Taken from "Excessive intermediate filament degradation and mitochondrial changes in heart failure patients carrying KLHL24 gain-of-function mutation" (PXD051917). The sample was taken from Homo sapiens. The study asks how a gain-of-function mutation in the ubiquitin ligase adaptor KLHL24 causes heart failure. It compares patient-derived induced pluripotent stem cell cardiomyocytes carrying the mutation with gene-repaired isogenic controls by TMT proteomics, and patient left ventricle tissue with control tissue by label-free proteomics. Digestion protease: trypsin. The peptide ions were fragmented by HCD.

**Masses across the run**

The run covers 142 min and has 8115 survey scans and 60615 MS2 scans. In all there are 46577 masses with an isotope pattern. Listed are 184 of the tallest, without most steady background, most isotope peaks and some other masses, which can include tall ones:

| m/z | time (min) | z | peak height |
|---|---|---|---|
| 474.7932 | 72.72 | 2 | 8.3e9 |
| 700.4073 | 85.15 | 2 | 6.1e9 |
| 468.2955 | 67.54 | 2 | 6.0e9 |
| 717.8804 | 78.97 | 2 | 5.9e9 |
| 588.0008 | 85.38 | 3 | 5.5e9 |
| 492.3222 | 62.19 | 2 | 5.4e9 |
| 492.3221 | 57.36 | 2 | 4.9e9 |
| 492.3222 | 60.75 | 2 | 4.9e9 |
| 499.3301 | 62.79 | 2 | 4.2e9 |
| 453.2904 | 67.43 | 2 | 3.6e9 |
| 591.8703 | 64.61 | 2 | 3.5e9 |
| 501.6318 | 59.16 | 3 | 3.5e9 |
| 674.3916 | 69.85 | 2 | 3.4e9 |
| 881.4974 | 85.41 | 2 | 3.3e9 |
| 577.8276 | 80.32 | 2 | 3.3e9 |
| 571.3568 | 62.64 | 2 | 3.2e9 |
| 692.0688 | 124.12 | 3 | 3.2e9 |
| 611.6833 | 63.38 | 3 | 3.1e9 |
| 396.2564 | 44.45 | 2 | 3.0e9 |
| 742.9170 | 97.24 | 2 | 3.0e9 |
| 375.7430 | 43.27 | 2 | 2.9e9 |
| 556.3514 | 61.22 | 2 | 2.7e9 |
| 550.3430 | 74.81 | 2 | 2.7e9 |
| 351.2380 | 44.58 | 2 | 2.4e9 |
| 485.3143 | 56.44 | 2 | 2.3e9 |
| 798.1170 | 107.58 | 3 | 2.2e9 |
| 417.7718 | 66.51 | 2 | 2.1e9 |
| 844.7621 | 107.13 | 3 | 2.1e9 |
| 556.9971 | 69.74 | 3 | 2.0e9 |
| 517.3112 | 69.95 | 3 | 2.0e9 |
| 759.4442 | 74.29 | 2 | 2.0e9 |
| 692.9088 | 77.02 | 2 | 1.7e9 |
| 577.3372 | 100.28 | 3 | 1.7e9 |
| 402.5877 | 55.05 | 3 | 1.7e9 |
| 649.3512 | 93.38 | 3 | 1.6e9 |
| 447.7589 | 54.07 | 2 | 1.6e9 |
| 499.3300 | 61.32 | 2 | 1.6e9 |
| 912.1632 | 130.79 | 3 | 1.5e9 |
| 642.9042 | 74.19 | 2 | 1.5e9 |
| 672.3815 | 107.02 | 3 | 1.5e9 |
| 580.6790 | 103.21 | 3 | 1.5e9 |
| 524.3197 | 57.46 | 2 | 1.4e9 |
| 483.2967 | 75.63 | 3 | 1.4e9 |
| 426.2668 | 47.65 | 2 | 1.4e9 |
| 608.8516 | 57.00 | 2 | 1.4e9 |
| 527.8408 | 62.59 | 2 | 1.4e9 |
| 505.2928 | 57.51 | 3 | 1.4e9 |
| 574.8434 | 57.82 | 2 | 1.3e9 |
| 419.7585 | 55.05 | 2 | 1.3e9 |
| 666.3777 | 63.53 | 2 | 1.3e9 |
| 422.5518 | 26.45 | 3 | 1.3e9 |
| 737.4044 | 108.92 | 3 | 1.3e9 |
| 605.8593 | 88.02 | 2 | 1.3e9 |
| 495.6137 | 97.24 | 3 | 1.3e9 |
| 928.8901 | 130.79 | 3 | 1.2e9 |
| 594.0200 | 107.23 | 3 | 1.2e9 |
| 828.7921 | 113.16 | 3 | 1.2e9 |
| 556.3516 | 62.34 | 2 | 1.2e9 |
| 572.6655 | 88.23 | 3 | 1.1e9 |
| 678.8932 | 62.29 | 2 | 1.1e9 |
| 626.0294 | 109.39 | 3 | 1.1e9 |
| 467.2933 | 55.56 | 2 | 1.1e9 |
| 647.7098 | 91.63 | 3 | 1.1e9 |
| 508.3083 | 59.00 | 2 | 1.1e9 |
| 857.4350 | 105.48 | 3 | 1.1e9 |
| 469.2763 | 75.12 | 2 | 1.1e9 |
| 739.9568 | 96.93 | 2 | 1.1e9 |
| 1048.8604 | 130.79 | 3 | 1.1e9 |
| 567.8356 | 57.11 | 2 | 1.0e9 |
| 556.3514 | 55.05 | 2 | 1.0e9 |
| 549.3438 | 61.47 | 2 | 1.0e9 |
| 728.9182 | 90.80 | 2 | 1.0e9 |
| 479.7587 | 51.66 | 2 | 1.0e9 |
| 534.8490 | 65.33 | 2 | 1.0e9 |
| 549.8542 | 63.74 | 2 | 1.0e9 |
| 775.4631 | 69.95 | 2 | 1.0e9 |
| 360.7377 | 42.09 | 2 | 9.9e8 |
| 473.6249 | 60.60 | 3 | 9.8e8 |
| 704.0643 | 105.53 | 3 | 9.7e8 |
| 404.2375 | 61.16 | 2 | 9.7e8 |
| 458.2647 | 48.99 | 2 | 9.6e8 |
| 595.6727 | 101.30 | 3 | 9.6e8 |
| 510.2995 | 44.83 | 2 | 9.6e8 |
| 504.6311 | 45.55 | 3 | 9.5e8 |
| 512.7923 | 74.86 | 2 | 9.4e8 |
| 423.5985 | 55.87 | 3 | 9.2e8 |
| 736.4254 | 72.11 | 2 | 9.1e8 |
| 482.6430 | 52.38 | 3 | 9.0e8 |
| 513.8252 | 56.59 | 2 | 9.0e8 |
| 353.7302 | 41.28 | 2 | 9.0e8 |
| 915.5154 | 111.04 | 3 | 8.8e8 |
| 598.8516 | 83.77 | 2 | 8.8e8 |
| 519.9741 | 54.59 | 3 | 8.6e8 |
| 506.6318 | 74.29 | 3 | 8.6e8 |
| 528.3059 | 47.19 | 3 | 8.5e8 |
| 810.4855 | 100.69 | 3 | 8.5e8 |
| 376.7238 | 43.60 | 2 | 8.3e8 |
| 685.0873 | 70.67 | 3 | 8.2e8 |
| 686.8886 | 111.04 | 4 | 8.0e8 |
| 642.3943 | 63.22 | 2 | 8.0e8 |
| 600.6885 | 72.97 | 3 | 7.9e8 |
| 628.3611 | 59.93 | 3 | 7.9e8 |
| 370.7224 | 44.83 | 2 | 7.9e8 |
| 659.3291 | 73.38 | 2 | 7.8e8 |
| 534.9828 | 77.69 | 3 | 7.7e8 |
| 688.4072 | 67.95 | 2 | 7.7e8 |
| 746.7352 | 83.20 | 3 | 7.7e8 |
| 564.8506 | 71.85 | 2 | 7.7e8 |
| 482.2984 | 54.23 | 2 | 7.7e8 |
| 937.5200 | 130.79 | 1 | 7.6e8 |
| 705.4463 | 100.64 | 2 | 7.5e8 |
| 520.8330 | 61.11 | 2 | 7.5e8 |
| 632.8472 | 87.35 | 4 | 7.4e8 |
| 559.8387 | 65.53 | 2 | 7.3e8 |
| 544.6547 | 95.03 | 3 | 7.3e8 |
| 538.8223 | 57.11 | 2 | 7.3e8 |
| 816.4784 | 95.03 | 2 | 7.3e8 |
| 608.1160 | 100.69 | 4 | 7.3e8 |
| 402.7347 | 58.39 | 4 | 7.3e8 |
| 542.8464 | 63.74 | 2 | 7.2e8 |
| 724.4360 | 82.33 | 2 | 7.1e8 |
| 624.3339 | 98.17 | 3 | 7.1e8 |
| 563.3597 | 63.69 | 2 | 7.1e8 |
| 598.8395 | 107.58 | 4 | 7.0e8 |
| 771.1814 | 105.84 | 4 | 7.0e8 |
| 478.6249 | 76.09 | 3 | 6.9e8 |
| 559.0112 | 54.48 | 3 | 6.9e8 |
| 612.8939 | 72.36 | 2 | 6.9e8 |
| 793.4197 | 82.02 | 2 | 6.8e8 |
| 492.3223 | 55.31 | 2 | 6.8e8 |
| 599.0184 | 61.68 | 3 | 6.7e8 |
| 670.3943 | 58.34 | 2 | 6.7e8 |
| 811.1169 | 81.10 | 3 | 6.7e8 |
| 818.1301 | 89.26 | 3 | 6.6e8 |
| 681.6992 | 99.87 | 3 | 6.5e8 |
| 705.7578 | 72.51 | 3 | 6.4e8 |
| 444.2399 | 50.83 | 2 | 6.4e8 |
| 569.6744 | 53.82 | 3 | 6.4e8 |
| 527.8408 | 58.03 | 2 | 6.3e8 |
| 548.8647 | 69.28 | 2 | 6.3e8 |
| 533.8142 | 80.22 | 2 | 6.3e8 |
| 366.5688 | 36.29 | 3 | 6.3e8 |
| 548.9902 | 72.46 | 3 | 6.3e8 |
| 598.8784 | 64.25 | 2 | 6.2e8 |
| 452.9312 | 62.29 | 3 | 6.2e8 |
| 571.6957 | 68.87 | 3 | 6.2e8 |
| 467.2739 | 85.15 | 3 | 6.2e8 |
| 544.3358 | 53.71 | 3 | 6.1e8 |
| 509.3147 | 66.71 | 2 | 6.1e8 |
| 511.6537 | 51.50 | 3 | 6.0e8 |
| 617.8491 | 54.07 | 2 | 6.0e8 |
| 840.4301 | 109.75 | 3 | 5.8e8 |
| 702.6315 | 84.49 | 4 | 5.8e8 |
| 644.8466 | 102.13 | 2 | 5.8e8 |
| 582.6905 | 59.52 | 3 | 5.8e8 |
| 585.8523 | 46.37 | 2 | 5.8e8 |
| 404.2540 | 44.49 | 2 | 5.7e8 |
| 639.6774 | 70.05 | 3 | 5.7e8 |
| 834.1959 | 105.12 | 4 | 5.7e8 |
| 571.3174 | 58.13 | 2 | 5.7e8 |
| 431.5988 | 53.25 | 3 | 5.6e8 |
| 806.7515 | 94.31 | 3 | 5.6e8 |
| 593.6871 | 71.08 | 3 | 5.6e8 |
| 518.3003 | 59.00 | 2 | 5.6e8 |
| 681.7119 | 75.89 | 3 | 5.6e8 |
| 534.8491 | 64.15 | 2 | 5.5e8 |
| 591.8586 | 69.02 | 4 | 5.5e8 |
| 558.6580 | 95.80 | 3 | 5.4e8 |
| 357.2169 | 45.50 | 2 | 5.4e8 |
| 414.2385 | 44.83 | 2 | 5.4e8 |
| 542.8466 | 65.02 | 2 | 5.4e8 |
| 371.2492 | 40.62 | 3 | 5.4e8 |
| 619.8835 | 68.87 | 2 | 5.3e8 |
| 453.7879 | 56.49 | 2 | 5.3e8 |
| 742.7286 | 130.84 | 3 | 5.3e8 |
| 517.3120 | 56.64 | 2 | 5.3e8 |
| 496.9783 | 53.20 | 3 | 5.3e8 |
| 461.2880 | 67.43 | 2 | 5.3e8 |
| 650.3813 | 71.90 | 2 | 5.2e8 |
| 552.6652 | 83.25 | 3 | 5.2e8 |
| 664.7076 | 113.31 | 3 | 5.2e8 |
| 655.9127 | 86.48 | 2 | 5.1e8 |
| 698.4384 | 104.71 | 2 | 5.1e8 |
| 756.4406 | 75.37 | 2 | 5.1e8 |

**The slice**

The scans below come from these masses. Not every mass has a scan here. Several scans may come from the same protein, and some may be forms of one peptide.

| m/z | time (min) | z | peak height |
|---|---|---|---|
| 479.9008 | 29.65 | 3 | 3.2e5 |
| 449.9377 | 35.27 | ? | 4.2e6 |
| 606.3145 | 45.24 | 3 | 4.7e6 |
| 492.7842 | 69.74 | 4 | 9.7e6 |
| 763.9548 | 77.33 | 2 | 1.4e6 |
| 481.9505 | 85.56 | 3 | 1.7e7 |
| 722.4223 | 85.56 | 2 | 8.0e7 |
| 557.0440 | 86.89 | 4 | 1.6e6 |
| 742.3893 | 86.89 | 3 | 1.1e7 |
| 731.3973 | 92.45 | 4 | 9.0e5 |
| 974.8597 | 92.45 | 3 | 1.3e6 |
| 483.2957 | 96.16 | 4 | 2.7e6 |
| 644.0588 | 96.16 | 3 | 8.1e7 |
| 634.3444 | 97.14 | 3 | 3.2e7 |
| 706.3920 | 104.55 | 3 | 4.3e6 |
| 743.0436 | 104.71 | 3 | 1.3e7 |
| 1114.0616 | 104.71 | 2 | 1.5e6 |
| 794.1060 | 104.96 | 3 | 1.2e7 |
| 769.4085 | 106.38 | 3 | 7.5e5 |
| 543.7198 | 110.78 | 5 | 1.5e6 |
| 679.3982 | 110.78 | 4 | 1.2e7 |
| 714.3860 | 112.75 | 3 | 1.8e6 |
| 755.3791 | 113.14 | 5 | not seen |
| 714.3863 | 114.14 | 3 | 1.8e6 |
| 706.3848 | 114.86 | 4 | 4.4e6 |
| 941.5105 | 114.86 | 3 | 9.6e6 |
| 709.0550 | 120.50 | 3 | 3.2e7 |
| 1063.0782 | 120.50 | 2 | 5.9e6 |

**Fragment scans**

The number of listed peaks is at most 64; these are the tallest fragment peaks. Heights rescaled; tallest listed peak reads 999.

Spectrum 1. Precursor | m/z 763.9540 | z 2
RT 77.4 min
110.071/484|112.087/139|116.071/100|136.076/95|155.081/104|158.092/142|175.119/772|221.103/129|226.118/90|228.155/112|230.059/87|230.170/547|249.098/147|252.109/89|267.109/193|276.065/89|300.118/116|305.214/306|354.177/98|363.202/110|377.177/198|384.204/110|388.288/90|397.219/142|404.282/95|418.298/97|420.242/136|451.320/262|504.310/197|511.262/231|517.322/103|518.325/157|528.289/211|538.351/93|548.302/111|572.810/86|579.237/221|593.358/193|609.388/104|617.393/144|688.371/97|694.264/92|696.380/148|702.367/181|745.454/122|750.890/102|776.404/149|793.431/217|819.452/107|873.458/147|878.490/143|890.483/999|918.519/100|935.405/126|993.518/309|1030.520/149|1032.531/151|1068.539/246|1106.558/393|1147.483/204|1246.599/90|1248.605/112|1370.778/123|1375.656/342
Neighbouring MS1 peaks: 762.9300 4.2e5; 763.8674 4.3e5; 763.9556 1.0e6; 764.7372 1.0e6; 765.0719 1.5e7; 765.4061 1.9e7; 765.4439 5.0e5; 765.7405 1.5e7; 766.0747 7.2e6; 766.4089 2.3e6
Fragment annotation: y1 at 451.320, y2 at 538.351, y3 at 609.388, b1 at 420.242, b2 at 548.302, b5 at 819.452, b6 at 918.519, tag ion at 305.214
Proposed sequence: (+304.21)-DQLSAVASK(+304.21) (0.90)
Source protein: COMM domain-containing protein 9 (COMMD9, Q9P000)

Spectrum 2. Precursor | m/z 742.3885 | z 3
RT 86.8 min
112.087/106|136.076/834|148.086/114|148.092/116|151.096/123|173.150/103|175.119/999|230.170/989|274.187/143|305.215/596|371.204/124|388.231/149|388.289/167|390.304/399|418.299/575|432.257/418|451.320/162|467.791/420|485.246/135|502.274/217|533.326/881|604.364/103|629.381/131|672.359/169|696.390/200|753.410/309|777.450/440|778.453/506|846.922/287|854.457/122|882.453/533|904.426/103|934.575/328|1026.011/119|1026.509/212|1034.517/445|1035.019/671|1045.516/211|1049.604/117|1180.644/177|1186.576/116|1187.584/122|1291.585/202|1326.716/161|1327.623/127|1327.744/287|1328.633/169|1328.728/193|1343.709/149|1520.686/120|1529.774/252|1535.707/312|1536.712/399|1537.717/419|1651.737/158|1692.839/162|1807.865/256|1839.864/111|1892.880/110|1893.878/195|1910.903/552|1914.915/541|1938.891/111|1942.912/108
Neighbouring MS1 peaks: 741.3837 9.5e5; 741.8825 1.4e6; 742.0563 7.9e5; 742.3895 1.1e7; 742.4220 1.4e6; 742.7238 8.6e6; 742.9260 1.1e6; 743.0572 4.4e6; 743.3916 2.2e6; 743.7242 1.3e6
Fragment annotation: y1 at 175.119, y2 at 274.187, y3 at 388.231, y4 at 502.274, y5 at 934.575, y5(2+) at 467.791, y6 at 1049.604, y7 at 1180.644, y8 at 1343.709, y8(2+) at 672.359, y10 at 1529.774, y11 at 1692.839, y11(2+) at 846.922, y12 at 1807.865, b1 at 418.299, b2 at 533.326, b3 at 696.390, b4 at 753.410, b5 at 882.453, b6 at 1045.516, b8 at 1291.585, y3-NH3 at 371.204, y4-NH3 at 485.246, a1 at 390.304, a5 at 854.457, immonium R-NH3 at 112.087, immonium Y at 136.076, tag ion at 305.215
Proposed sequence: (+304.21)-IDYGEYMDK(+304.21)NNVR (0.99)
Source protein: Single-stranded DNA-binding protein, mitochondrial (SSBP1, Q04837)

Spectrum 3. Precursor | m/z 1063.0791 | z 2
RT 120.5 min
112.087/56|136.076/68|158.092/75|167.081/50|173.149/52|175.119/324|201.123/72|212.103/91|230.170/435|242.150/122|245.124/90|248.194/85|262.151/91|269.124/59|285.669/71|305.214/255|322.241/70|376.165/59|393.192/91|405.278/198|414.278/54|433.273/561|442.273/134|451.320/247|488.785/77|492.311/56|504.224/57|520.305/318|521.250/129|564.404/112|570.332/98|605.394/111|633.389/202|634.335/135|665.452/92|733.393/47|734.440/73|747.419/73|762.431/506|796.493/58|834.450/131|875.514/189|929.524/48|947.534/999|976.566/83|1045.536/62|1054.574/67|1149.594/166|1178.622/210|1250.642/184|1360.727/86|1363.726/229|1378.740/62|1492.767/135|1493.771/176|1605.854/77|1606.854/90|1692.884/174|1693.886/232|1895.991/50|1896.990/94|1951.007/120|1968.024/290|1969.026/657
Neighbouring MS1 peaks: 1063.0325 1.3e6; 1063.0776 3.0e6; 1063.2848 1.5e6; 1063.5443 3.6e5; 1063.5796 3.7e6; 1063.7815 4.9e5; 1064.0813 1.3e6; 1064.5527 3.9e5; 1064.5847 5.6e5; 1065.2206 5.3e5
Fragment annotation: y1 at 175.119, y2 at 262.151, y3 at 393.192, y4 at 521.250, y5 at 634.335, y6 at 747.419, y7 at 834.450, y8 at 947.534, y10 at 1149.594, y11 at 1250.642, y12 at 1363.726, y13 at 1492.767, y14 at 1605.854, y15 at 1692.884, b1 at 433.273, b2 at 520.305, b3 at 633.389, b4 at 762.431, b5 at 875.514, b6 at 976.566, b8 at 1178.622, b10 at 1378.740, y1-NH3 at 158.092, y2-NH3 at 245.124, y3-NH3 at 376.165, y4-NH3 at 504.224, y8-H2O at 929.524, y9-NH3 at 1045.536, b10-H2O at 1360.727, a1 at 405.278, a2 at 492.311, a3 at 605.394, a4 at 734.440, precursor-NH3(2+) at 1054.574, SL internal at 201.123, LQ internal at 242.150, immonium R-NH3 at 112.087, tag ion at 305.214, y13 isotope at 1493.771, y14 isotope at 1606.854, y15 isotope at 1693.886
Proposed sequence: (+304.21)-QSLELTSDLSILQMSR (0.99)
Source protein: Sarcolemmal membrane-associated protein (SLMAP, Q14BN4)

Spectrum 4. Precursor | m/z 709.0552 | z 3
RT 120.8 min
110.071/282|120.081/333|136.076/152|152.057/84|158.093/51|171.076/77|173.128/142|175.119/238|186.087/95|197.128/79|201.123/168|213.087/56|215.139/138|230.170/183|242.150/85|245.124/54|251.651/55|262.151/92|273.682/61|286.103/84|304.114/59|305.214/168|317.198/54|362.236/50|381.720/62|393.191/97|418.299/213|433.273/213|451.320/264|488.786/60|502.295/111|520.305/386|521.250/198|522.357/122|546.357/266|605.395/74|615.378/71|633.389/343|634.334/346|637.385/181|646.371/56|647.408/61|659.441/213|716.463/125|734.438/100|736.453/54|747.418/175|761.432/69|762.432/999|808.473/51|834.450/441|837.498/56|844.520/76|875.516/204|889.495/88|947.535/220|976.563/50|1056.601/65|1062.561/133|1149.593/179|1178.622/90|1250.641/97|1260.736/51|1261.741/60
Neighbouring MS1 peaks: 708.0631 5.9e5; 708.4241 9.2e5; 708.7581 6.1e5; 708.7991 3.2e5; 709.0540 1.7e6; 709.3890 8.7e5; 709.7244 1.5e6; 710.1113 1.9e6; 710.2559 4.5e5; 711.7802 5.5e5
The same neutral mass as scan 3, in a different charge state and at about the same time. Recurring here: that scan's y3, y4, y5, y6, y7, y8, y10 and y11.
Fragment annotation: y1 at 175.119, y2 at 262.151, y3 at 393.191, y4 at 521.250, y5 at 634.334, y6 at 747.418, y7 at 834.450, y8 at 947.535, y9 at 1062.561, y10 at 1149.593, y11 at 1250.641, b1 at 433.273, b2 at 520.305, b3 at 633.389, b4 at 762.432, b5 at 875.516, b6 at 976.563, b8 at 1178.622, y1-NH3 at 158.093, y2-NH3 at 245.124, b2-H2O at 502.295, b3-H2O at 615.378, a3 at 605.395, a4 at 734.438, SL-CO internal at 173.128, LT-H2O internal at 197.128, SL internal at 201.123, LT internal at 215.139, LQ internal at 242.150, TSD-H2O internal at 286.103, TSD internal at 304.114, tag ion at 305.214
Proposed sequence: (+304.21)-QSLELTSDLSILQMSR (0.99)
Source protein: Sarcolemmal membrane-associated protein (SLMAP, Q14BN4)
Probably mixed in: (+304.21)-IQIGQETVITVDAK(+304.21) (3+), giving y1 at 451.320, y2 at 522.357, b2 at 546.357, y3 at 637.385, b3 at 659.441, b4 at 716.463, y4 at 736.453, y5 at 837.498, b5 at 844.520

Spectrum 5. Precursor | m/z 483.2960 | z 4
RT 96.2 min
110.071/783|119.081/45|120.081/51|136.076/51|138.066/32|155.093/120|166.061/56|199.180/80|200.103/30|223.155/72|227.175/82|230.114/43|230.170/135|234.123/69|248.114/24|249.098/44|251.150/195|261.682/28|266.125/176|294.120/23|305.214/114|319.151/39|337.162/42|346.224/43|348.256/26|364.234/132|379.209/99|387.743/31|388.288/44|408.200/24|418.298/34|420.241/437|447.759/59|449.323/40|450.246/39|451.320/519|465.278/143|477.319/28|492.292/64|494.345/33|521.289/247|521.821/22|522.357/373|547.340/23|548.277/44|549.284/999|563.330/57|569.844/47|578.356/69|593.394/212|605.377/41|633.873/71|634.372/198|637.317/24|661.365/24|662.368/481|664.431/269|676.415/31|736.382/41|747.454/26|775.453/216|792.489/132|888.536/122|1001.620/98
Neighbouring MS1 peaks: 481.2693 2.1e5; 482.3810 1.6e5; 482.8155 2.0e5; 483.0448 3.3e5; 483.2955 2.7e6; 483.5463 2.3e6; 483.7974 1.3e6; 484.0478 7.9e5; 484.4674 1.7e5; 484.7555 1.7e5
Fragment annotation: y1 at 451.320, y2 at 522.357, y2(2+) at 261.682, y3 at 593.394, y4 at 664.431, y5 at 792.489, y6(2+) at 465.278, y7(2+) at 521.821, y8(2+) at 578.356, y10(4+) at 346.224, b1 at 420.241, b2 at 549.284, b3 at 662.368, b4 at 775.453, b5 at 888.536, b6 at 1001.620, b7(2+) at 569.844, b8(2+) at 633.873, y11-NH3(2+) at 747.454, a2 at 521.289, a3 at 634.372, IL-CO internal at 199.180, QA internal at 200.103, LH-CO internal at 223.155, IL internal at 227.175, LH internal at 251.150, HQ internal at 266.125, HQA internal at 337.162, LLH internal at 364.234, LHQ internal at 379.209, HQAA internal at 408.200, LHQA internal at 450.246, LLLH internal at 477.319, LLHQ internal at 492.292, immonium H at 110.071, tag ion at 305.214
Proposed sequence: (+304.21)-DEILLLHQAAAK(+304.21) (0.99)
Source protein: Sarcolemmal membrane-associated protein (SLMAP, Q14BN4)

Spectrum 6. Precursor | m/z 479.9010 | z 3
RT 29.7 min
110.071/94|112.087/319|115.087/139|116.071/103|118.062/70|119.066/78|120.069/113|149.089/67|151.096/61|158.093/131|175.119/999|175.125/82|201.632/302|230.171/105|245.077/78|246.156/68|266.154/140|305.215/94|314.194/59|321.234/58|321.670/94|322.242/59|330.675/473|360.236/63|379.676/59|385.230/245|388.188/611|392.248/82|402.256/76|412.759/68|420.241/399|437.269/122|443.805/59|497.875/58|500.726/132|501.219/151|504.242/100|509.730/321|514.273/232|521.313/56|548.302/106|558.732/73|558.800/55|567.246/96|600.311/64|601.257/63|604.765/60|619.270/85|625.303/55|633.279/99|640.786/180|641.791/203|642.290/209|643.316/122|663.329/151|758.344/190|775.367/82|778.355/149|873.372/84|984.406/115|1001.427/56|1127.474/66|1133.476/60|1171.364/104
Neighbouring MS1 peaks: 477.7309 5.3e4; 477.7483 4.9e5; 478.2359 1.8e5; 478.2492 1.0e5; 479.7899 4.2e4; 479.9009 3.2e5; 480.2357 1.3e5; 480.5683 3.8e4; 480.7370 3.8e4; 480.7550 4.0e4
Fragment annotation: y1 at 175.119, y3 at 402.256, y3(2+) at 201.632, y4(2+) at 266.154, y5(2+) at 330.675, y6 at 775.367, y6(2+) at 388.188, y8(2+) at 509.730, b1 at 420.241, b2 at 548.302, b3 at 663.329, b4 at 778.355, y1-NH3 at 158.093, y2-NH3 at 314.194, y3-NH3 at 385.230, y4-NH3 at 514.273, y5-NH3 at 643.316, y5-H2O(2+) at 321.670, y6-NH3 at 758.344, y6-NH3(2+) at 379.676, y7-NH3 at 873.372, y8-NH3 at 1001.427, y8-H2O(2+) at 500.726, y8-NH3(2+) at 501.219, a1 at 392.248, DE internal at 245.077, immonium R-NH3 at 112.087, tag ion at 305.215
Proposed sequence: (+304.21)-DQDDEEARR (0.99)
Source protein: Sodium/calcium exchanger 1 (SLC8A1, P32418)

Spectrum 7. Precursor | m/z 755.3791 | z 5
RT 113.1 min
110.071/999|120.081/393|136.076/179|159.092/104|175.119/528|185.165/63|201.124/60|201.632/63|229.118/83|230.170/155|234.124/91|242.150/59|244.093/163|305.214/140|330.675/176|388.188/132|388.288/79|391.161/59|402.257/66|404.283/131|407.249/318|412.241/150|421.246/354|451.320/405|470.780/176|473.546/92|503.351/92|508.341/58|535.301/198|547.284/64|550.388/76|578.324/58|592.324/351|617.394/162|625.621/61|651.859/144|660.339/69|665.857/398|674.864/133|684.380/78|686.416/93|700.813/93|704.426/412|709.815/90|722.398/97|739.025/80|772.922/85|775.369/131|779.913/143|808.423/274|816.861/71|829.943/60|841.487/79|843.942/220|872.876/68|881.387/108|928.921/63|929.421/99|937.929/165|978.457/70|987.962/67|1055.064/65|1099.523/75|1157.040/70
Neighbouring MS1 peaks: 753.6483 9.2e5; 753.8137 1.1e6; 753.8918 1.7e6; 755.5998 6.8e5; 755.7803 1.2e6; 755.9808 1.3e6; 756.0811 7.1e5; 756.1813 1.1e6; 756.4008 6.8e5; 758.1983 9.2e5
Compared with scan 6, this peptide measures about 2335.18 Da heavier. Recurring here: that scan's y1, y3, y3(2+), y5(2+), y6 and y6(2+).
Fragment annotation: y1 at 175.119, y3 at 402.257, y3(2+) at 201.632, y5 at 660.339, y5(2+) at 330.675, y6 at 775.369, y6(2+) at 388.188, y11(2+) at 709.815, y11(3+) at 473.546, y13(2+) at 816.861, y14(2+) at 881.387, y15(2+) at 937.929, y15(3+) at 625.621, y19(3+) at 739.025, b1 at 404.283, b2 at 503.351, b3 at 617.394, b4 at 704.426, b5 at 841.487, b5(2+) at 421.246, b6(2+) at 470.780, b7(2+) at 535.301, b8(2+) at 592.324, b9(2+) at 665.857, b10(2+) at 722.398, b11(2+) at 779.913, b12(2+) at 808.423, b13(2+) at 843.942, y11-H2O(2+) at 700.813, y14-NH3(2+) at 872.876, y15-H2O(2+) at 928.921, y15-NH3(2+) at 929.421, y16-H2O(2+) at 978.457, y19-NH3(2+) at 1099.523, y20-NH3(2+) at 1157.040, b4-H2O at 686.416, b5-H2O(2+) at 412.241, VE-CO internal at 201.124, VE internal at 229.118, GAL internal at 242.150, EN internal at 244.093, ENF internal at 391.161, immonium H at 110.071, immonium F at 120.081, tag ion at 305.214
Proposed sequence: (+304.21)-VVNSHVENFLDGALVLEVDERDQDDEEARR (0.99)
Source protein: Sodium/calcium exchanger 1 (SLC8A1, P32418)

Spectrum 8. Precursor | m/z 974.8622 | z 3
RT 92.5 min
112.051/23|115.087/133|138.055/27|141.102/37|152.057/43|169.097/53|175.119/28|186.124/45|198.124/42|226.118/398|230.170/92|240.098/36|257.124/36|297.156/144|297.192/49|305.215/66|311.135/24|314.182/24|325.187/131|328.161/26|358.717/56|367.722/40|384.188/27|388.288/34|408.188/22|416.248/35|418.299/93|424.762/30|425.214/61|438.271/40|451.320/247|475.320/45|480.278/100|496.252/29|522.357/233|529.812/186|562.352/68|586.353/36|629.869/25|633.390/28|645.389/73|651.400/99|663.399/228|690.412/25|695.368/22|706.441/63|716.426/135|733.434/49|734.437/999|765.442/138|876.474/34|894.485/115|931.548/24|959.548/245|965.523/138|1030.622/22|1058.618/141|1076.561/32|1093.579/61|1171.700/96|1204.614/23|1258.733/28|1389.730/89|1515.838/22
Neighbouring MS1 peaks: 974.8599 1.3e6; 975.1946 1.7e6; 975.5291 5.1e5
Fragment annotation: y1 at 451.320, y2 at 522.357, y3 at 651.400, y4 at 765.442, y5 at 894.485, y6 at 965.523, y7 at 1093.579, y10 at 1389.730, y10(2+) at 695.368, b1 at 418.299, b2 at 475.320, b3 at 562.352, b4 at 663.399, b5 at 734.437, b7 at 959.548, b8 at 1058.618, b9 at 1171.700, b10 at 1258.733, y3-H2O at 633.390, y5-H2O at 876.474, y7-NH3 at 1076.561, y8-NH3 at 1204.614, b4-H2O at 645.389, b5-H2O at 716.426, b13-H2O at 1515.838, a5 at 706.441, a7 at 931.548, a8 at 1030.622, AP-CO internal at 141.102, AP internal at 169.097, PQ-CO internal at 198.124, PQ internal at 226.118, QQ internal at 257.124, APQ internal at 297.156, PQV internal at 325.187, AQQ internal at 328.161, SPAQ internal at 384.188, PAQQ internal at 425.214, PQVL internal at 438.271, PAQQA internal at 496.252, tag ion at 305.215
Proposed sequence: (+304.21)-LGSTAPQVLSTSSPAQQAENEAK(+304.21) (0.99)
Source protein: NSFL1 cofactor p47 (NSFL1C, Q9UNZ2)

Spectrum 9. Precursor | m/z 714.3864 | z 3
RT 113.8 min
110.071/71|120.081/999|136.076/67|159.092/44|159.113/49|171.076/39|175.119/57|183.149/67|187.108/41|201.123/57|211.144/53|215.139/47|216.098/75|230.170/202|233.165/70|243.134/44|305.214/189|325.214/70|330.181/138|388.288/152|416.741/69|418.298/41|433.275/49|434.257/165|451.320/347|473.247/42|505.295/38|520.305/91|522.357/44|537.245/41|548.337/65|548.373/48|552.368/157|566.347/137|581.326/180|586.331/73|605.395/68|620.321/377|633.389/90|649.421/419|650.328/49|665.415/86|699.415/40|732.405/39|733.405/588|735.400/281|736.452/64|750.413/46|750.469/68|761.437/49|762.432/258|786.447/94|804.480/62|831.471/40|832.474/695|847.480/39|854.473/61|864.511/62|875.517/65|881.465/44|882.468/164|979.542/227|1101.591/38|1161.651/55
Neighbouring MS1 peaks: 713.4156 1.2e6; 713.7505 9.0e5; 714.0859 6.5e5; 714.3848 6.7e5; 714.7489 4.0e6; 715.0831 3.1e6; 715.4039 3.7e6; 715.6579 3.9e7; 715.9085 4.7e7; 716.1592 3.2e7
Relative to scan 4, the neutral mass is about 15.99 Da heavier. Shared peaks include that scan's b1, b2, b3, b4, b5 and y1. Shifted by that mass: that scan's y4 to 537.245, y5 to 650.328.
Fragment annotation: y1 at 175.119, y4 at 537.245, y5 at 650.328, b1 at 433.275, b2 at 520.305, b3 at 633.389, b4 at 762.432, b5 at 875.517, y4-CH4SO at 473.247, y5-CH4SO at 586.331, y6-CH4SO at 699.415, y7-CH4SO at 786.447, y10-CH4SO at 1101.591, a3 at 605.395, tag ion at 305.214
Proposed sequence: (+304.21)-QSLELTSDLSILQM(+15.99)SR (0.90)
Source protein: Sarcolemmal membrane-associated protein (SLMAP, Q14BN4)
Probably mixed in: (+304.21)-EADLVFISVNTPTK(+304.21) (3+), giving y1 at 451.320, b2 at 505.295, y2 at 552.368, b3 at 620.321, y3 at 649.421, b4 at 733.405, y4 at 750.469, b5 at 832.474, y5 at 864.511, b6 at 979.542

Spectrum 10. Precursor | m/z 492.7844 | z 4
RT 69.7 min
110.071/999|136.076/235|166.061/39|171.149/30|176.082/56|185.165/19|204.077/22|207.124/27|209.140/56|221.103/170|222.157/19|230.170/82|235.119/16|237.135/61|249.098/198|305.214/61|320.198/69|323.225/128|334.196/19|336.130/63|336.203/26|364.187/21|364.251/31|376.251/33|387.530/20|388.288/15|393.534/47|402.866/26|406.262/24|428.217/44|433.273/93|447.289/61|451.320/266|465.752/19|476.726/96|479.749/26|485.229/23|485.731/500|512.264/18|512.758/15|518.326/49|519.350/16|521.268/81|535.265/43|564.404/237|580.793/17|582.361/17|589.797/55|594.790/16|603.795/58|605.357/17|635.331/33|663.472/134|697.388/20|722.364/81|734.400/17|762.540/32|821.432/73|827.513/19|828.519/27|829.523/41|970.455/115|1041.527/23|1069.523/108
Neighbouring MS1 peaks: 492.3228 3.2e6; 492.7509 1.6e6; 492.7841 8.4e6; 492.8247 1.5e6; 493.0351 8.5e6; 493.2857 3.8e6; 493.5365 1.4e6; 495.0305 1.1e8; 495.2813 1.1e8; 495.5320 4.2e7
Fragment annotation: y1 at 451.320, y2 at 564.404, y3 at 663.472, y4 at 762.540, b1 at 433.273, b5(2+) at 428.217, b6 at 970.455, b6(2+) at 485.731, b7 at 1069.523, b7(2+) at 535.265, b8(2+) at 603.795, b8(3+) at 402.866, b4-NH3(2+) at 364.187, b6-H2O(2+) at 476.726, b8-H2O(2+) at 594.790, a7 at 1041.527, VH-CO internal at 209.140, VH internal at 237.135, VHV internal at 336.203, immonium H at 110.071, tag ion at 305.214
Proposed sequence: (+304.21)-QHSSQ(-17.03)DVHVVLK(+304.21) (0.55); or (+304.21)-Q(-17.03)HSSQDVHVVLK(+304.21) (0.05); or none of these (0.40)
The fragments leave the site open.
Source protein: NSFL1 cofactor p47 (NSFL1C, Q9UNZ2), if the peptide is right

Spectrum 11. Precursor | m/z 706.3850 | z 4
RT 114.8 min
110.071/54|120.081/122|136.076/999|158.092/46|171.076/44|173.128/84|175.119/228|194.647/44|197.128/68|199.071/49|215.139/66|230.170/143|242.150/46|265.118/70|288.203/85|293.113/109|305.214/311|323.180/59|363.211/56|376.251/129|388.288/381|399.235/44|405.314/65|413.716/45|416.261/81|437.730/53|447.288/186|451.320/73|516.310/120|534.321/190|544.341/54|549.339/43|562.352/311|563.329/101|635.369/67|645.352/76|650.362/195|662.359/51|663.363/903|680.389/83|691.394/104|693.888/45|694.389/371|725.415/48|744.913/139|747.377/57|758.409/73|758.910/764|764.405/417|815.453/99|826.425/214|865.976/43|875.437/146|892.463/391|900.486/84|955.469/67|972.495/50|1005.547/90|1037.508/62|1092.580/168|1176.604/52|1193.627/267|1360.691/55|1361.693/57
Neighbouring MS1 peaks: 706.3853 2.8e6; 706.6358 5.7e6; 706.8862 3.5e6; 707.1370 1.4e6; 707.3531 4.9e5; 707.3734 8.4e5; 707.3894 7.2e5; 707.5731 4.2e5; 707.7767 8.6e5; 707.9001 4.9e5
Fragment annotation: y1 at 175.119, y2 at 288.203, y3 at 416.261, y4 at 563.329, y5 at 650.362, y6 at 764.405, y7 at 892.463, y8 at 1005.547, y9 at 1092.580, y10 at 1193.627, b1 at 376.251, b2 at 447.288, b3 at 534.321, b4 at 663.363, b5 at 826.425, b6 at 955.469, b7(2+) at 694.389, b8(2+) at 758.910, b9(2+) at 815.453, b10(2+) at 865.976, y1-NH3 at 158.092, y3-NH3 at 399.235, y6-NH3 at 747.377, y7-NH3 at 875.437, y7-H2O(2+) at 437.730, y10-NH3 at 1176.604, b3-H2O at 516.310, b4-H2O at 645.352, b11-H2O(2+) at 900.486, a4 at 635.369, IT-H2O internal at 197.128, IT internal at 215.139, LQ internal at 242.150, EY-CO internal at 265.118, EY internal at 293.113, EK(+304.21)-H2O internal at 544.341, EK(+304.21) internal at 562.352, EK(+304.21)E internal at 691.394, YEK(+304.21) internal at 725.415, immonium F at 120.081, immonium Y at 136.076, tag ion at 305.214
Proposed sequence: (+304.21)-AASEYEK(+304.21)EITSLQNSFQLR (0.99)
Source protein: Sarcolemmal membrane-associated protein (SLMAP, Q14BN4)

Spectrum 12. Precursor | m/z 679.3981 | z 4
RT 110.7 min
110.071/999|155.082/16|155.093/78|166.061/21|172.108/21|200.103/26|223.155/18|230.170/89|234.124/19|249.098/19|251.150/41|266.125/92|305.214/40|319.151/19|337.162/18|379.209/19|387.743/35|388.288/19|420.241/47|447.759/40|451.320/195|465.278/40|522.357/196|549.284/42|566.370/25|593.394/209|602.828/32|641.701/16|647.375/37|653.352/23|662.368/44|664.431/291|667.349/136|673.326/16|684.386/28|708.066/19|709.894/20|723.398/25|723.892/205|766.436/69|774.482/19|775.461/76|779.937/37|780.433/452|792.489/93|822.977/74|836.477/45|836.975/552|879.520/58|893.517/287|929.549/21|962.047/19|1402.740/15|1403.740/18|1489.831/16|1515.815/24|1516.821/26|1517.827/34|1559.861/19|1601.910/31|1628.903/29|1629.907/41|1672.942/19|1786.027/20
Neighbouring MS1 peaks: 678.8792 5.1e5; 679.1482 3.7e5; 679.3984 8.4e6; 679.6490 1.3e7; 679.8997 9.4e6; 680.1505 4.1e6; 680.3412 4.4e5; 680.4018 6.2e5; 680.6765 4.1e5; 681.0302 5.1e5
Compared with scan 5, this peptide measures about 784.41 Da heavier. Recurring here: that scan's b2, b3, y1, y2, y3, y4, y5 and y6(2+). Moved by the same mass, divided by the ion's charge: that scan's b4 to 1559.861 (b11 here), b5 to 1672.942 (b12 here), b6 to 1786.027 (b13 here), b7(2+) to 962.047 (b14(2+) here).
Fragment annotation: y1 at 451.320, y2 at 522.357, y3 at 593.394, y4 at 664.431, y5 at 792.489, y6 at 929.549, y6(2+) at 465.278, y15(3+) at 647.375, b1 at 420.241, b2 at 549.284, b3 at 662.368, b8(2+) at 602.828, b9(2+) at 667.349, b10(2+) at 723.892, b11 at 1559.861, b11(2+) at 780.433, b12 at 1672.942, b12(2+) at 836.975, b13 at 1786.027, b13(2+) at 893.517, b14(2+) at 962.047, b14(3+) at 641.701, b15(3+) at 684.386, b16(3+) at 708.066, QA-CO internal at 172.108, QA internal at 200.103, LH-CO internal at 223.155, LH internal at 251.150, HQ internal at 266.125, HQA internal at 337.162, LHQ internal at 379.209, immonium H at 110.071, tag ion at 305.214
Proposed sequence: (+304.21)-DELLSARDEILLLHQAAAK(+304.21) (0.99)
Source protein: Sarcolemmal membrane-associated protein (SLMAP, Q14BN4)

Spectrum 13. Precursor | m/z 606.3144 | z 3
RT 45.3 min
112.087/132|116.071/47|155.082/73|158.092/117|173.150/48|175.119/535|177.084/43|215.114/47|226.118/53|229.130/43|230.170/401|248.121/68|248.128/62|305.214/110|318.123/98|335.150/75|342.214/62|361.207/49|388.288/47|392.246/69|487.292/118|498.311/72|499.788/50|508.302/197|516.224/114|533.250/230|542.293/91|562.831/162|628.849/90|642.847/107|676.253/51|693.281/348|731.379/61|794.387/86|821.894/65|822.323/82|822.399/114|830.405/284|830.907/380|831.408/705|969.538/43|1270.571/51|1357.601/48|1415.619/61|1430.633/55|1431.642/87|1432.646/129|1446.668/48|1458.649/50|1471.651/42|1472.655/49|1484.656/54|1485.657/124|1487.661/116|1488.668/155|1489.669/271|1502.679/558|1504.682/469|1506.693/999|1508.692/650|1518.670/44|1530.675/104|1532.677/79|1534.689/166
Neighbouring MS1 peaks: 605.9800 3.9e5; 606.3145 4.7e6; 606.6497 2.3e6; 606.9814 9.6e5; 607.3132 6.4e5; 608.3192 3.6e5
Fragment annotation: y1 at 175.119, y2 at 335.150, y4 at 533.250, y5 at 693.281, y6 at 822.323, b1 at 392.246, b4(2+) at 498.311, b5(2+) at 562.831, b6(2+) at 642.847, y1-NH3 at 158.092, y2-NH3 at 318.123, y4-NH3 at 516.224, y5-NH3 at 676.253, immonium R-NH3 at 112.087, tag ion at 305.214
Proposed sequence: (+304.21)-SGNK(+304.21)EC(+57.02)PTC(+57.02)R (0.99)
Source protein: E3 ubiquitin-protein ligase RING1 (RING1, Q06587) (or a close relative)

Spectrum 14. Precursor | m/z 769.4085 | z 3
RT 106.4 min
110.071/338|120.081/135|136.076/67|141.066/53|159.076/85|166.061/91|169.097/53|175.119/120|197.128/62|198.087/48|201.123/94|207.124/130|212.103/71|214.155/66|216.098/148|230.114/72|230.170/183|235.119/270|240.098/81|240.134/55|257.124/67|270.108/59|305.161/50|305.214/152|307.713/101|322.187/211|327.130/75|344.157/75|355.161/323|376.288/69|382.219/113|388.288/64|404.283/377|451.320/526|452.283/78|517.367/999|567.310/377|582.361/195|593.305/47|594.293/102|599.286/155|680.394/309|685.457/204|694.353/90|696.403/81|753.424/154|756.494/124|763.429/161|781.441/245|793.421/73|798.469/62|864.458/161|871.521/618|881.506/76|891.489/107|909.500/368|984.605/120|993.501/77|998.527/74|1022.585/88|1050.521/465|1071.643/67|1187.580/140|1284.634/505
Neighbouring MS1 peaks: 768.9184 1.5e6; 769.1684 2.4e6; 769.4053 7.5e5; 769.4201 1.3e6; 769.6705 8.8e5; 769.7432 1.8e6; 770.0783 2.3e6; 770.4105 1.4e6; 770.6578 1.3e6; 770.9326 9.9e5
Fragment annotation: y1 at 175.119, y2 at 322.187, y5 at 593.305, y6 at 694.353, y7 at 793.421, y8 at 864.458, y9 at 993.501, y10 at 1050.521, y11 at 1187.580, y11(2+) at 594.293, y12 at 1284.634, b1 at 452.283, b2 at 567.310, b3 at 680.394, b4 at 781.441, b5 at 909.500, b6 at 1022.585, y2-NH3 at 305.161, b4-H2O at 763.429, b5-H2O at 891.489, a5 at 881.506, immonium H at 110.071, immonium F at 120.081, tag ion at 305.214
Proposed sequence: (+304.21)-FDLTQIPHGEAVTAAEFR (0.99)
Source protein: Bone morphogenetic protein 5 (BMP5, P22003)

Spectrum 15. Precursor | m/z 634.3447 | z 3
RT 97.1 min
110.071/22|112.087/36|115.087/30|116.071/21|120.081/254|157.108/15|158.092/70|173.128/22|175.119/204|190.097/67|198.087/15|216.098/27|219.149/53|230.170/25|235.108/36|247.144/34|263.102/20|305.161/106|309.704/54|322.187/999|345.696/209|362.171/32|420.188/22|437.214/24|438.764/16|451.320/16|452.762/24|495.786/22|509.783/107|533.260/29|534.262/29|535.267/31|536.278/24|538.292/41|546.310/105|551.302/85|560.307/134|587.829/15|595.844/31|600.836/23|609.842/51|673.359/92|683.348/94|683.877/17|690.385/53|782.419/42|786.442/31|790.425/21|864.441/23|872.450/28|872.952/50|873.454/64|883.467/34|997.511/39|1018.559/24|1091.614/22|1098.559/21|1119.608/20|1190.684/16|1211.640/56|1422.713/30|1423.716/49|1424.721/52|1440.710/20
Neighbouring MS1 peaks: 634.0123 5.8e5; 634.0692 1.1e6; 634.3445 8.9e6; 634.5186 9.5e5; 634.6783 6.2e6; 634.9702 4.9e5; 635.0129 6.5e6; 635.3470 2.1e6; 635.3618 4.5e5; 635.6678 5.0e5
Fragment annotation: y1 at 175.119, y2 at 322.187, y3 at 437.214, y4 at 536.278, y5 at 683.348, y6 at 782.419, y7 at 883.467, y8 at 997.511, y9 at 1098.559, y10 at 1211.640, y13 at 1440.710, b4 at 690.385, b4(2+) at 345.696, b6(2+) at 452.762, b7 at 1018.559, b7(2+) at 509.783, b8 at 1119.608, b8(2+) at 560.307, b9(2+) at 609.842, b12(2+) at 790.425, y1-H2O at 157.108, y1-NH3 at 158.092, y2-NH3 at 305.161, y3-NH3 at 420.188, b4-NH3 at 673.359, b5-NH3 at 786.442, b8-H2O(2+) at 551.302, b9-H2O(2+) at 600.836, a8 at 1091.614, TN-H2O internal at 198.087, TN internal at 216.098, VF-CO internal at 219.149, DF-CO internal at 235.108, VF internal at 247.144, DF internal at 263.102, FVD internal at 362.171, immonium R-NH3 at 112.087, immonium F at 120.081
Proposed sequence: (+304.21)-RGGDLTNTVFVDFR (0.99)
Source protein: Sodium/calcium exchanger 1 (SLC8A1, P32418)

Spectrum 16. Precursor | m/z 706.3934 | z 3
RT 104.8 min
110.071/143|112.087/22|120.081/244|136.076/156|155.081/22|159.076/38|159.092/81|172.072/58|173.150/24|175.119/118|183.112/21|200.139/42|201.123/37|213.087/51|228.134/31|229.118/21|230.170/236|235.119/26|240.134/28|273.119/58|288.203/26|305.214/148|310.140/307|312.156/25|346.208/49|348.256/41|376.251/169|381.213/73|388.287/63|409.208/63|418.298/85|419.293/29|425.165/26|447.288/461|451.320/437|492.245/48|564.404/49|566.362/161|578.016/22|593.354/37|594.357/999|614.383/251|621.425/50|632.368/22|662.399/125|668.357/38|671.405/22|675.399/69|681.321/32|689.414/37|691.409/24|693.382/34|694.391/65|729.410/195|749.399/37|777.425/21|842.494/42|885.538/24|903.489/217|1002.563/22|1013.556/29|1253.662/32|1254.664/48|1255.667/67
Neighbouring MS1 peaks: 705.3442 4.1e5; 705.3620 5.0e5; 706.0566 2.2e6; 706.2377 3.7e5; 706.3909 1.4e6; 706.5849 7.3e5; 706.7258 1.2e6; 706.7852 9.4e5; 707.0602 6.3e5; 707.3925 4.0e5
Fragment annotation: no assignments
Proposed sequence: no confident match

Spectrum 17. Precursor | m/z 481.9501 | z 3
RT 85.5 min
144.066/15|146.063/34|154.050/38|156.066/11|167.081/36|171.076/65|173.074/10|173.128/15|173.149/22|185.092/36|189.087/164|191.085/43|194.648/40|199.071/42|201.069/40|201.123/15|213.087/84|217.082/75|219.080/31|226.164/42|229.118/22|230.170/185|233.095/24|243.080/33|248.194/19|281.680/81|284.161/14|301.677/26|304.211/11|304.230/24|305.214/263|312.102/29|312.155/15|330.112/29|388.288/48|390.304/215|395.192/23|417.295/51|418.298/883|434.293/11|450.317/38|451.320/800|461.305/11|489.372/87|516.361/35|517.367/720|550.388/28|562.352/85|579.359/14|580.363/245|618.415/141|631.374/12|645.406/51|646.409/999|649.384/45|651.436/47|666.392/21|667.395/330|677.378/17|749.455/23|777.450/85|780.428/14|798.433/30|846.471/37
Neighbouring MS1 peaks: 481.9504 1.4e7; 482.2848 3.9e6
Fragment annotation: y1 at 451.320, y1(2+) at 226.164, y2 at 580.363, y3 at 667.395, y4 at 798.433, b1 at 418.298, b2 at 517.367, b3 at 646.409, b4 at 777.450, y1-NH3 at 434.293, y2-H2O at 562.352, y2-H2O(2+) at 281.680, y3-H2O at 649.384, y4-H2O at 780.428, b5-H2O at 846.471, a1 at 390.304, a2 at 489.372, a3 at 618.415, a4 at 749.455, SE-CO internal at 189.087, MS-CO internal at 191.085, SE-H2O internal at 199.071, MS-H2O internal at 201.069, VE-CO internal at 201.123, SE internal at 217.082, MS internal at 219.080, VE internal at 229.118, tag ion at 305.214
Proposed sequence: (+304.21)-LVEMSEK(+304.21) (0.99)
Source protein: Sodium/calcium exchanger 1 (SLC8A1, P32418) (or a close relative)

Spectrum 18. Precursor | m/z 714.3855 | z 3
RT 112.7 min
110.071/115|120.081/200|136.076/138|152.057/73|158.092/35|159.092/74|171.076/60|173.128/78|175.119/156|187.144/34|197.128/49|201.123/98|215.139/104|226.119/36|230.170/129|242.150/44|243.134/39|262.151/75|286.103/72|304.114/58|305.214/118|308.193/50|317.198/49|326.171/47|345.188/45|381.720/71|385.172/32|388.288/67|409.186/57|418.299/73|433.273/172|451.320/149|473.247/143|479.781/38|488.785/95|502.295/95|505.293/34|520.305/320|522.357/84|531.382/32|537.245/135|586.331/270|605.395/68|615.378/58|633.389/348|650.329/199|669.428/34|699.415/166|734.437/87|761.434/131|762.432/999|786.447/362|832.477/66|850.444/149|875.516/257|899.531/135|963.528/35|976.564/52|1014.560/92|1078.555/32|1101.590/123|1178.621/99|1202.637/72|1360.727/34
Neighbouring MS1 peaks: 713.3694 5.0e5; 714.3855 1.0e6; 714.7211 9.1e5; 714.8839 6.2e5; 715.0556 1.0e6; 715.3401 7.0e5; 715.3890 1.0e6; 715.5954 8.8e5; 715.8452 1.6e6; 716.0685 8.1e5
The same precursor as scan 9. Shared peaks include that scan's b1, b2, b3, b4, b5, y1, y4 and y5.
Fragment annotation: y1 at 175.119, y2 at 262.151, y3 at 409.186, y4 at 537.245, y5 at 650.329, y7 at 850.444, y8 at 963.528, y9 at 1078.555, b1 at 433.273, b2 at 520.305, b3 at 633.389, b4 at 762.432, b5 at 875.516, b6 at 976.564, b8 at 1178.621, y1-NH3 at 158.092, y3-CH4SO at 345.188, y4-CH4SO at 473.247, y5-CH4SO at 586.331, y6-CH4SO at 699.415, y7-CH4SO at 786.447, y8-CH4SO at 899.531, y9-CH4SO at 1014.560, y10-CH4SO at 1101.590, y11-CH4SO at 1202.637, b2-H2O at 502.295, b3-H2O at 615.378, b10-H2O at 1360.727, a3 at 605.395, a4 at 734.437, SL-CO internal at 173.128, LT-CO internal at 187.144, LT-H2O internal at 197.128, SL internal at 201.123, LT internal at 215.139, LQ internal at 242.150, LE internal at 243.134, TSD-H2O internal at 286.103, TSD internal at 304.114, tag ion at 305.214
Proposed sequence: (+304.21)-QSLELTSDLSILQM(+15.99)SR (0.99)
Source protein: Sarcolemmal membrane-associated protein (SLMAP, Q14BN4)

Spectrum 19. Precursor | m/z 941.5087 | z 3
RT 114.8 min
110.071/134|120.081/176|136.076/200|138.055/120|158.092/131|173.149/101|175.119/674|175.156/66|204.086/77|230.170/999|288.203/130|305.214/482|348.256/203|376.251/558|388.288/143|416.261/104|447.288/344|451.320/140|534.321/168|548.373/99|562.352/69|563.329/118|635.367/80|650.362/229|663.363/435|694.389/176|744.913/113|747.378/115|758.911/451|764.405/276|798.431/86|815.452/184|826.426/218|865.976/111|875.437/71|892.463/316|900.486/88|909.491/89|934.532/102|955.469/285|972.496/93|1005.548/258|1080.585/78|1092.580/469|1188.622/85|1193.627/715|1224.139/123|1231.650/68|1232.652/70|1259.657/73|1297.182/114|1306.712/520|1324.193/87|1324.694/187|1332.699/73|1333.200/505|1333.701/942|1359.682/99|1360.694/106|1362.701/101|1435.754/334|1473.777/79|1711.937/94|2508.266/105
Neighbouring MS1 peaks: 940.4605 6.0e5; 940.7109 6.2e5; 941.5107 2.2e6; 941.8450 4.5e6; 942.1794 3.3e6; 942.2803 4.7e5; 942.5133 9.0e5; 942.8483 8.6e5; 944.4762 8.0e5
Same neutral mass as scan 11, at another charge and at about the same time. Shared peaks include scan 11's y3, y4, y5, y6, y7, y8, y9 and y10.
Fragment annotation: y1 at 175.119, y2 at 288.203, y3 at 416.261, y4 at 563.329, y5 at 650.362, y6 at 764.405, y7 at 892.463, y8 at 1005.548, y9 at 1092.580, y10 at 1193.627, y11 at 1306.712, y12 at 1435.754, y13(2+) at 934.532, y15(2+) at 1080.585, y17(2+) at 1188.622, y18(2+) at 1224.139, b1 at 376.251, b2 at 447.288, b3 at 534.321, b4 at 663.363, b5 at 826.426, b6 at 955.469, b7(2+) at 694.389, b8(2+) at 758.911, b9(2+) at 815.452, b10(2+) at 865.976, b11(2+) at 909.491, b18(2+) at 1324.694, y1-NH3 at 158.092, y6-NH3 at 747.378, y7-NH3 at 875.437, b11-H2O(2+) at 900.486, b17-NH3(2+) at 1259.657, a1 at 348.256, a4 at 635.367, a5 at 798.431, EK(+304.21) internal at 562.352, immonium F at 120.081, immonium Y at 136.076, tag ion at 305.214
Proposed sequence: (+304.21)-AASEYEK(+304.21)EITSLQNSFQLR (0.99)
Source protein: Sarcolemmal membrane-associated protein (SLMAP, Q14BN4)

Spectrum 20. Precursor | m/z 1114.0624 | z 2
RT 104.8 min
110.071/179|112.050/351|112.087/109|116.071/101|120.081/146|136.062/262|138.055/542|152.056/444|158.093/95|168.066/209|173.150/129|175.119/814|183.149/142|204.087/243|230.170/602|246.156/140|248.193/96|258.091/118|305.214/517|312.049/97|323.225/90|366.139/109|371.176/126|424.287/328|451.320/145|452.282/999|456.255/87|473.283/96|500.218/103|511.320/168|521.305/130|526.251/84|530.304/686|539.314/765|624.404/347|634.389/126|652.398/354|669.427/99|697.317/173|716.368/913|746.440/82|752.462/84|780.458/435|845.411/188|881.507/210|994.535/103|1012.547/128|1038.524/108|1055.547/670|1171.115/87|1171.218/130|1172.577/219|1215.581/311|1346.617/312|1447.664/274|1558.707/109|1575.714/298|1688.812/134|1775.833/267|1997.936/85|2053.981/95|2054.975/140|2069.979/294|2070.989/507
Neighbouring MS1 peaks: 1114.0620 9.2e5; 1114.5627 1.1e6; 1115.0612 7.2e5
Fragment annotation: y1 at 175.119, y2 at 246.156, y4 at 473.283, y5 at 530.304, y7 at 716.368, y8 at 845.411, y10 at 1055.547, y11 at 1215.581, y12 at 1346.617, y13 at 1447.664, y14 at 1575.714, y15 at 1688.812, y16 at 1775.833, b1 at 452.282, b2 at 539.314, b3 at 652.398, b4 at 780.458, b5 at 881.507, b6 at 1012.547, b7 at 1172.577, y1-NH3 at 158.093, y4-NH3 at 456.255, y10-NH3 at 1038.524, y14-NH3 at 1558.707, b2-H2O at 521.305, b3-H2O at 634.389, b6-H2O at 994.535, a1 at 424.287, a2 at 511.320, a3 at 624.404, a4 at 752.462, C(+57.02)P internal at 258.091, C(+57.02)PI internal at 371.176, C(+57.02)PIE internal at 500.218, PIEGE internal at 526.251, immonium R-NH3 at 112.087, immonium F at 120.081, tag ion at 305.214
Proposed sequence: (+304.21)-FSIQTMC(+57.02)PIEGEGNIAR (0.99)
Source protein: Aminoacyl tRNA synthase complex-interacting multifunctional protein 2 (AIMP2, Q13155)

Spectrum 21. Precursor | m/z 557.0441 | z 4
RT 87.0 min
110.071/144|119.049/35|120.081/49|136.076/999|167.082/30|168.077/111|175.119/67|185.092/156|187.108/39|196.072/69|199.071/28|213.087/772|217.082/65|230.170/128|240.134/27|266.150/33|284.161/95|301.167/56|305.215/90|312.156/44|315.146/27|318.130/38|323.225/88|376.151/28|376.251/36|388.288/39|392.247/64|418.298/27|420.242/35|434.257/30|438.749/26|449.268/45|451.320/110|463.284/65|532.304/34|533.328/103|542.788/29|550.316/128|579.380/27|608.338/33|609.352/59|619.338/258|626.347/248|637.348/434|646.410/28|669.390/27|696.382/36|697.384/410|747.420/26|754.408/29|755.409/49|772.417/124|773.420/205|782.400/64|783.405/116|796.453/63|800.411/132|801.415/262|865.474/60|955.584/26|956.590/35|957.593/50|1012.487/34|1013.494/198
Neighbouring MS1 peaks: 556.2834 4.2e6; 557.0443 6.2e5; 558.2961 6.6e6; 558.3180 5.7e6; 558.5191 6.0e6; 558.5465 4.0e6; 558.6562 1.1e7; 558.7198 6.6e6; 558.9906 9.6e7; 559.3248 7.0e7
Fragment annotation: y1 at 175.119, b1 at 418.298, b2 at 533.328, b3 at 696.382, immonium Y at 136.076, tag ion at 305.215
Proposed sequence: (+304.21)-IDYGEYMDK(+304.21)NNVR (0.45); or none of these (0.55)
Source protein: Single-stranded DNA-binding protein, mitochondrial (SSBP1, Q04837), if the peptide is right

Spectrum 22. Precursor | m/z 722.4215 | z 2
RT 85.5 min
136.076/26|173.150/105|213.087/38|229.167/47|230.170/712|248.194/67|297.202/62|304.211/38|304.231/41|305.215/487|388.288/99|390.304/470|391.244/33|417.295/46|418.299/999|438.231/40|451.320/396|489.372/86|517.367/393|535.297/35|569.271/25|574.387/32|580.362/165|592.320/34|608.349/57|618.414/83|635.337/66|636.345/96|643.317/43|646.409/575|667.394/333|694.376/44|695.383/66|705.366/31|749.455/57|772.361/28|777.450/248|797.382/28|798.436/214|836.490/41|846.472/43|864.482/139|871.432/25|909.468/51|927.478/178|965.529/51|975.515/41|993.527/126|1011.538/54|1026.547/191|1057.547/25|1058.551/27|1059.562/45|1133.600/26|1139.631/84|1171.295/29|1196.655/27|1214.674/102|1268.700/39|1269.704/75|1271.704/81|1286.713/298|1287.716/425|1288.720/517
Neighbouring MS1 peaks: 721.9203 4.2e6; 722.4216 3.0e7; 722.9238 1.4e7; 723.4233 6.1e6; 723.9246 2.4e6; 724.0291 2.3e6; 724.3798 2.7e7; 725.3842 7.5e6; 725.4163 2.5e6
The same neutral mass as scan 17, in a different charge state and at about the same time. Shared peaks include that scan's b1, b2, b3, b4, y1, y2, y3 and y4.
Fragment annotation: y1 at 451.320, y2 at 580.362, y3 at 667.394, y4 at 798.436, y5 at 927.478, y6 at 1026.547, b1 at 418.299, b2 at 517.367, b3 at 646.409, b4 at 777.450, b5 at 864.482, b6 at 993.527, y5-H2O at 909.468, b5-H2O at 846.472, b6-H2O at 975.515, a1 at 390.304, a2 at 489.372, a3 at 618.414, a4 at 749.455, a5 at 836.490, a6 at 965.529, tag ion at 305.215
Proposed sequence: (+304.21)-LVEMSEK(+304.21) (0.99)
Source protein: Sodium/calcium exchanger 1 (SLC8A1, P32418) (or a close relative)

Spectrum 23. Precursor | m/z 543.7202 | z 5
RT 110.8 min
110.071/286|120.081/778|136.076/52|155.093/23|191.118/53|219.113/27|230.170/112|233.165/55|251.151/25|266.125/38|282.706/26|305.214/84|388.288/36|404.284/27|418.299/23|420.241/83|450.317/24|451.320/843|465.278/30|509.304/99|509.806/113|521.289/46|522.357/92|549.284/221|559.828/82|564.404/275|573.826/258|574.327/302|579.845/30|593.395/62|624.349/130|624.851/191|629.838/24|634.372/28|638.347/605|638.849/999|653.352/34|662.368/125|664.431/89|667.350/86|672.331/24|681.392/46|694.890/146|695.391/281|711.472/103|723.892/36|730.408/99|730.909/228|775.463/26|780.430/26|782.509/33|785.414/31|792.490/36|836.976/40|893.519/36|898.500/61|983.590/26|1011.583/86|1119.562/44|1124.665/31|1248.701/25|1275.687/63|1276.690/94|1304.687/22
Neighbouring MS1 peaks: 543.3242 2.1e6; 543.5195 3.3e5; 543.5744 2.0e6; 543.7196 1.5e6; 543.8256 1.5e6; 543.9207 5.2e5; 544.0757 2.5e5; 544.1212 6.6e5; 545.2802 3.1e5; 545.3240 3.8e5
The same neutral mass as scan 12, in a different charge state and at about the same time. Shared peaks include scan 12's b12(2+), b13(2+), y1, y2, y3, y4, y5 and y6(2+).
Fragment annotation: y1 at 451.320, y2 at 522.357, y3 at 593.395, y4 at 664.431, y5 at 792.490, y6(2+) at 465.278, b1 at 420.241, b2 at 549.284, b3 at 662.368, b9(2+) at 667.350, b10(2+) at 723.892, b11(2+) at 780.430, b12(2+) at 836.976, b13(2+) at 893.519, a2 at 521.289, a3 at 634.372, immonium H at 110.071, tag ion at 305.214
Proposed sequence: (+304.21)-DELLSARDEILLLHQAAAK(+304.21) (0.99)
Source protein: Sarcolemmal membrane-associated protein (SLMAP, Q14BN4)

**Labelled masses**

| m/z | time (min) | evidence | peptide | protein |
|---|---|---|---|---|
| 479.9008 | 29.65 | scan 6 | (+304.21)-DQDDEEARR | SLC8A1 |
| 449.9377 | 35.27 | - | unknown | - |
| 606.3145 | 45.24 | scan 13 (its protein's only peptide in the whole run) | (+304.21)-SGNK(+304.21)EC(+57.02)PTC(+57.02)R | RING1 (or a close relative) (rests on one peptide) |
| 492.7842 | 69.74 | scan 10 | (+304.21)-QHSSQ(-17.03)DVHVVLK(+304.21) (uncertain) | NSFL1C, if the peptide is right |
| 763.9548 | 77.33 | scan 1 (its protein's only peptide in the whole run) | (+304.21)-DQLSAVASK(+304.21) | COMMD9 (rests on one peptide) |
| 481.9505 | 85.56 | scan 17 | (+304.21)-LVEMSEK(+304.21) | SLC8A1 (or a close relative) |
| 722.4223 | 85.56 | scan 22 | (+304.21)-LVEMSEK(+304.21) | SLC8A1 (or a close relative) |
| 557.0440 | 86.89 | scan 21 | (+304.21)-IDYGEYMDK(+304.21)NNVR (only a guess) | SSBP1, if the peptide is right |
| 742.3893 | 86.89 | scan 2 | (+304.21)-IDYGEYMDK(+304.21)NNVR | SSBP1 |
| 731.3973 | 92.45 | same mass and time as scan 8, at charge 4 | (+304.21)-LGSTAPQVLSTSSPAQQAENEAK(+304.21) | NSFL1C |
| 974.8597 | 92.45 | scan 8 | (+304.21)-LGSTAPQVLSTSSPAQQAENEAK(+304.21) | NSFL1C |
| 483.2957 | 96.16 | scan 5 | (+304.21)-DEILLLHQAAAK(+304.21) | SLMAP |
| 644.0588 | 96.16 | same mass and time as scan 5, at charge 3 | (+304.21)-DEILLLHQAAAK(+304.21) | SLMAP |
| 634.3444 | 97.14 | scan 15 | (+304.21)-RGGDLTNTVFVDFR | SLC8A1 |
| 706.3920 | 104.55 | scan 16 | unknown | - |
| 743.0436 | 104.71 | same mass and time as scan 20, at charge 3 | (+304.21)-FSIQTMC(+57.02)PIEGEGNIAR | AIMP2 |
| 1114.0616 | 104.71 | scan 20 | (+304.21)-FSIQTMC(+57.02)PIEGEGNIAR | AIMP2 |
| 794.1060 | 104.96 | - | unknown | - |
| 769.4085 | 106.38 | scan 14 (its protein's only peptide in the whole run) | (+304.21)-FDLTQIPHGEAVTAAEFR | BMP5 (rests on one peptide) |
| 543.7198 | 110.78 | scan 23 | (+304.21)-DELLSARDEILLLHQAAAK(+304.21) | SLMAP |
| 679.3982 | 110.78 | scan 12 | (+304.21)-DELLSARDEILLLHQAAAK(+304.21) | SLMAP |
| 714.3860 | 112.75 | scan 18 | (+304.21)-QSLELTSDLSILQM(+15.99)SR | SLMAP |
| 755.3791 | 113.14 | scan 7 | (+304.21)-VVNSHVENFLDGALVLEVDERDQDDEEARR | SLC8A1 |
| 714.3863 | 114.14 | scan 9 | (+304.21)-QSLELTSDLSILQM(+15.99)SR | SLMAP |
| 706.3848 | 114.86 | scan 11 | (+304.21)-AASEYEK(+304.21)EITSLQNSFQLR | SLMAP |
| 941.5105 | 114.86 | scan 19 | (+304.21)-AASEYEK(+304.21)EITSLQNSFQLR | SLMAP |
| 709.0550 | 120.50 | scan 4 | (+304.21)-QSLELTSDLSILQMSR | SLMAP |
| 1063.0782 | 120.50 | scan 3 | (+304.21)-QSLELTSDLSILQMSR | SLMAP |

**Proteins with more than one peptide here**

- Scans 3, 4, 5, 9, 11, 12, 18, 19 and 23: 4 peptides of Sarcolemmal membrane-associated protein (SLMAP, Q14BN4). These scans cover residues 575-593, 622-640 and 700-715 of its 828 residues.
- Scans 6, 7, 15, 17 and 22: 4 peptides of Sodium/calcium exchanger 1 (SLC8A1, P32418). These scans cover residues 295-324, 432-445 and 631-637 of its 973 residues. 1 of the peptides could also come from a close relative.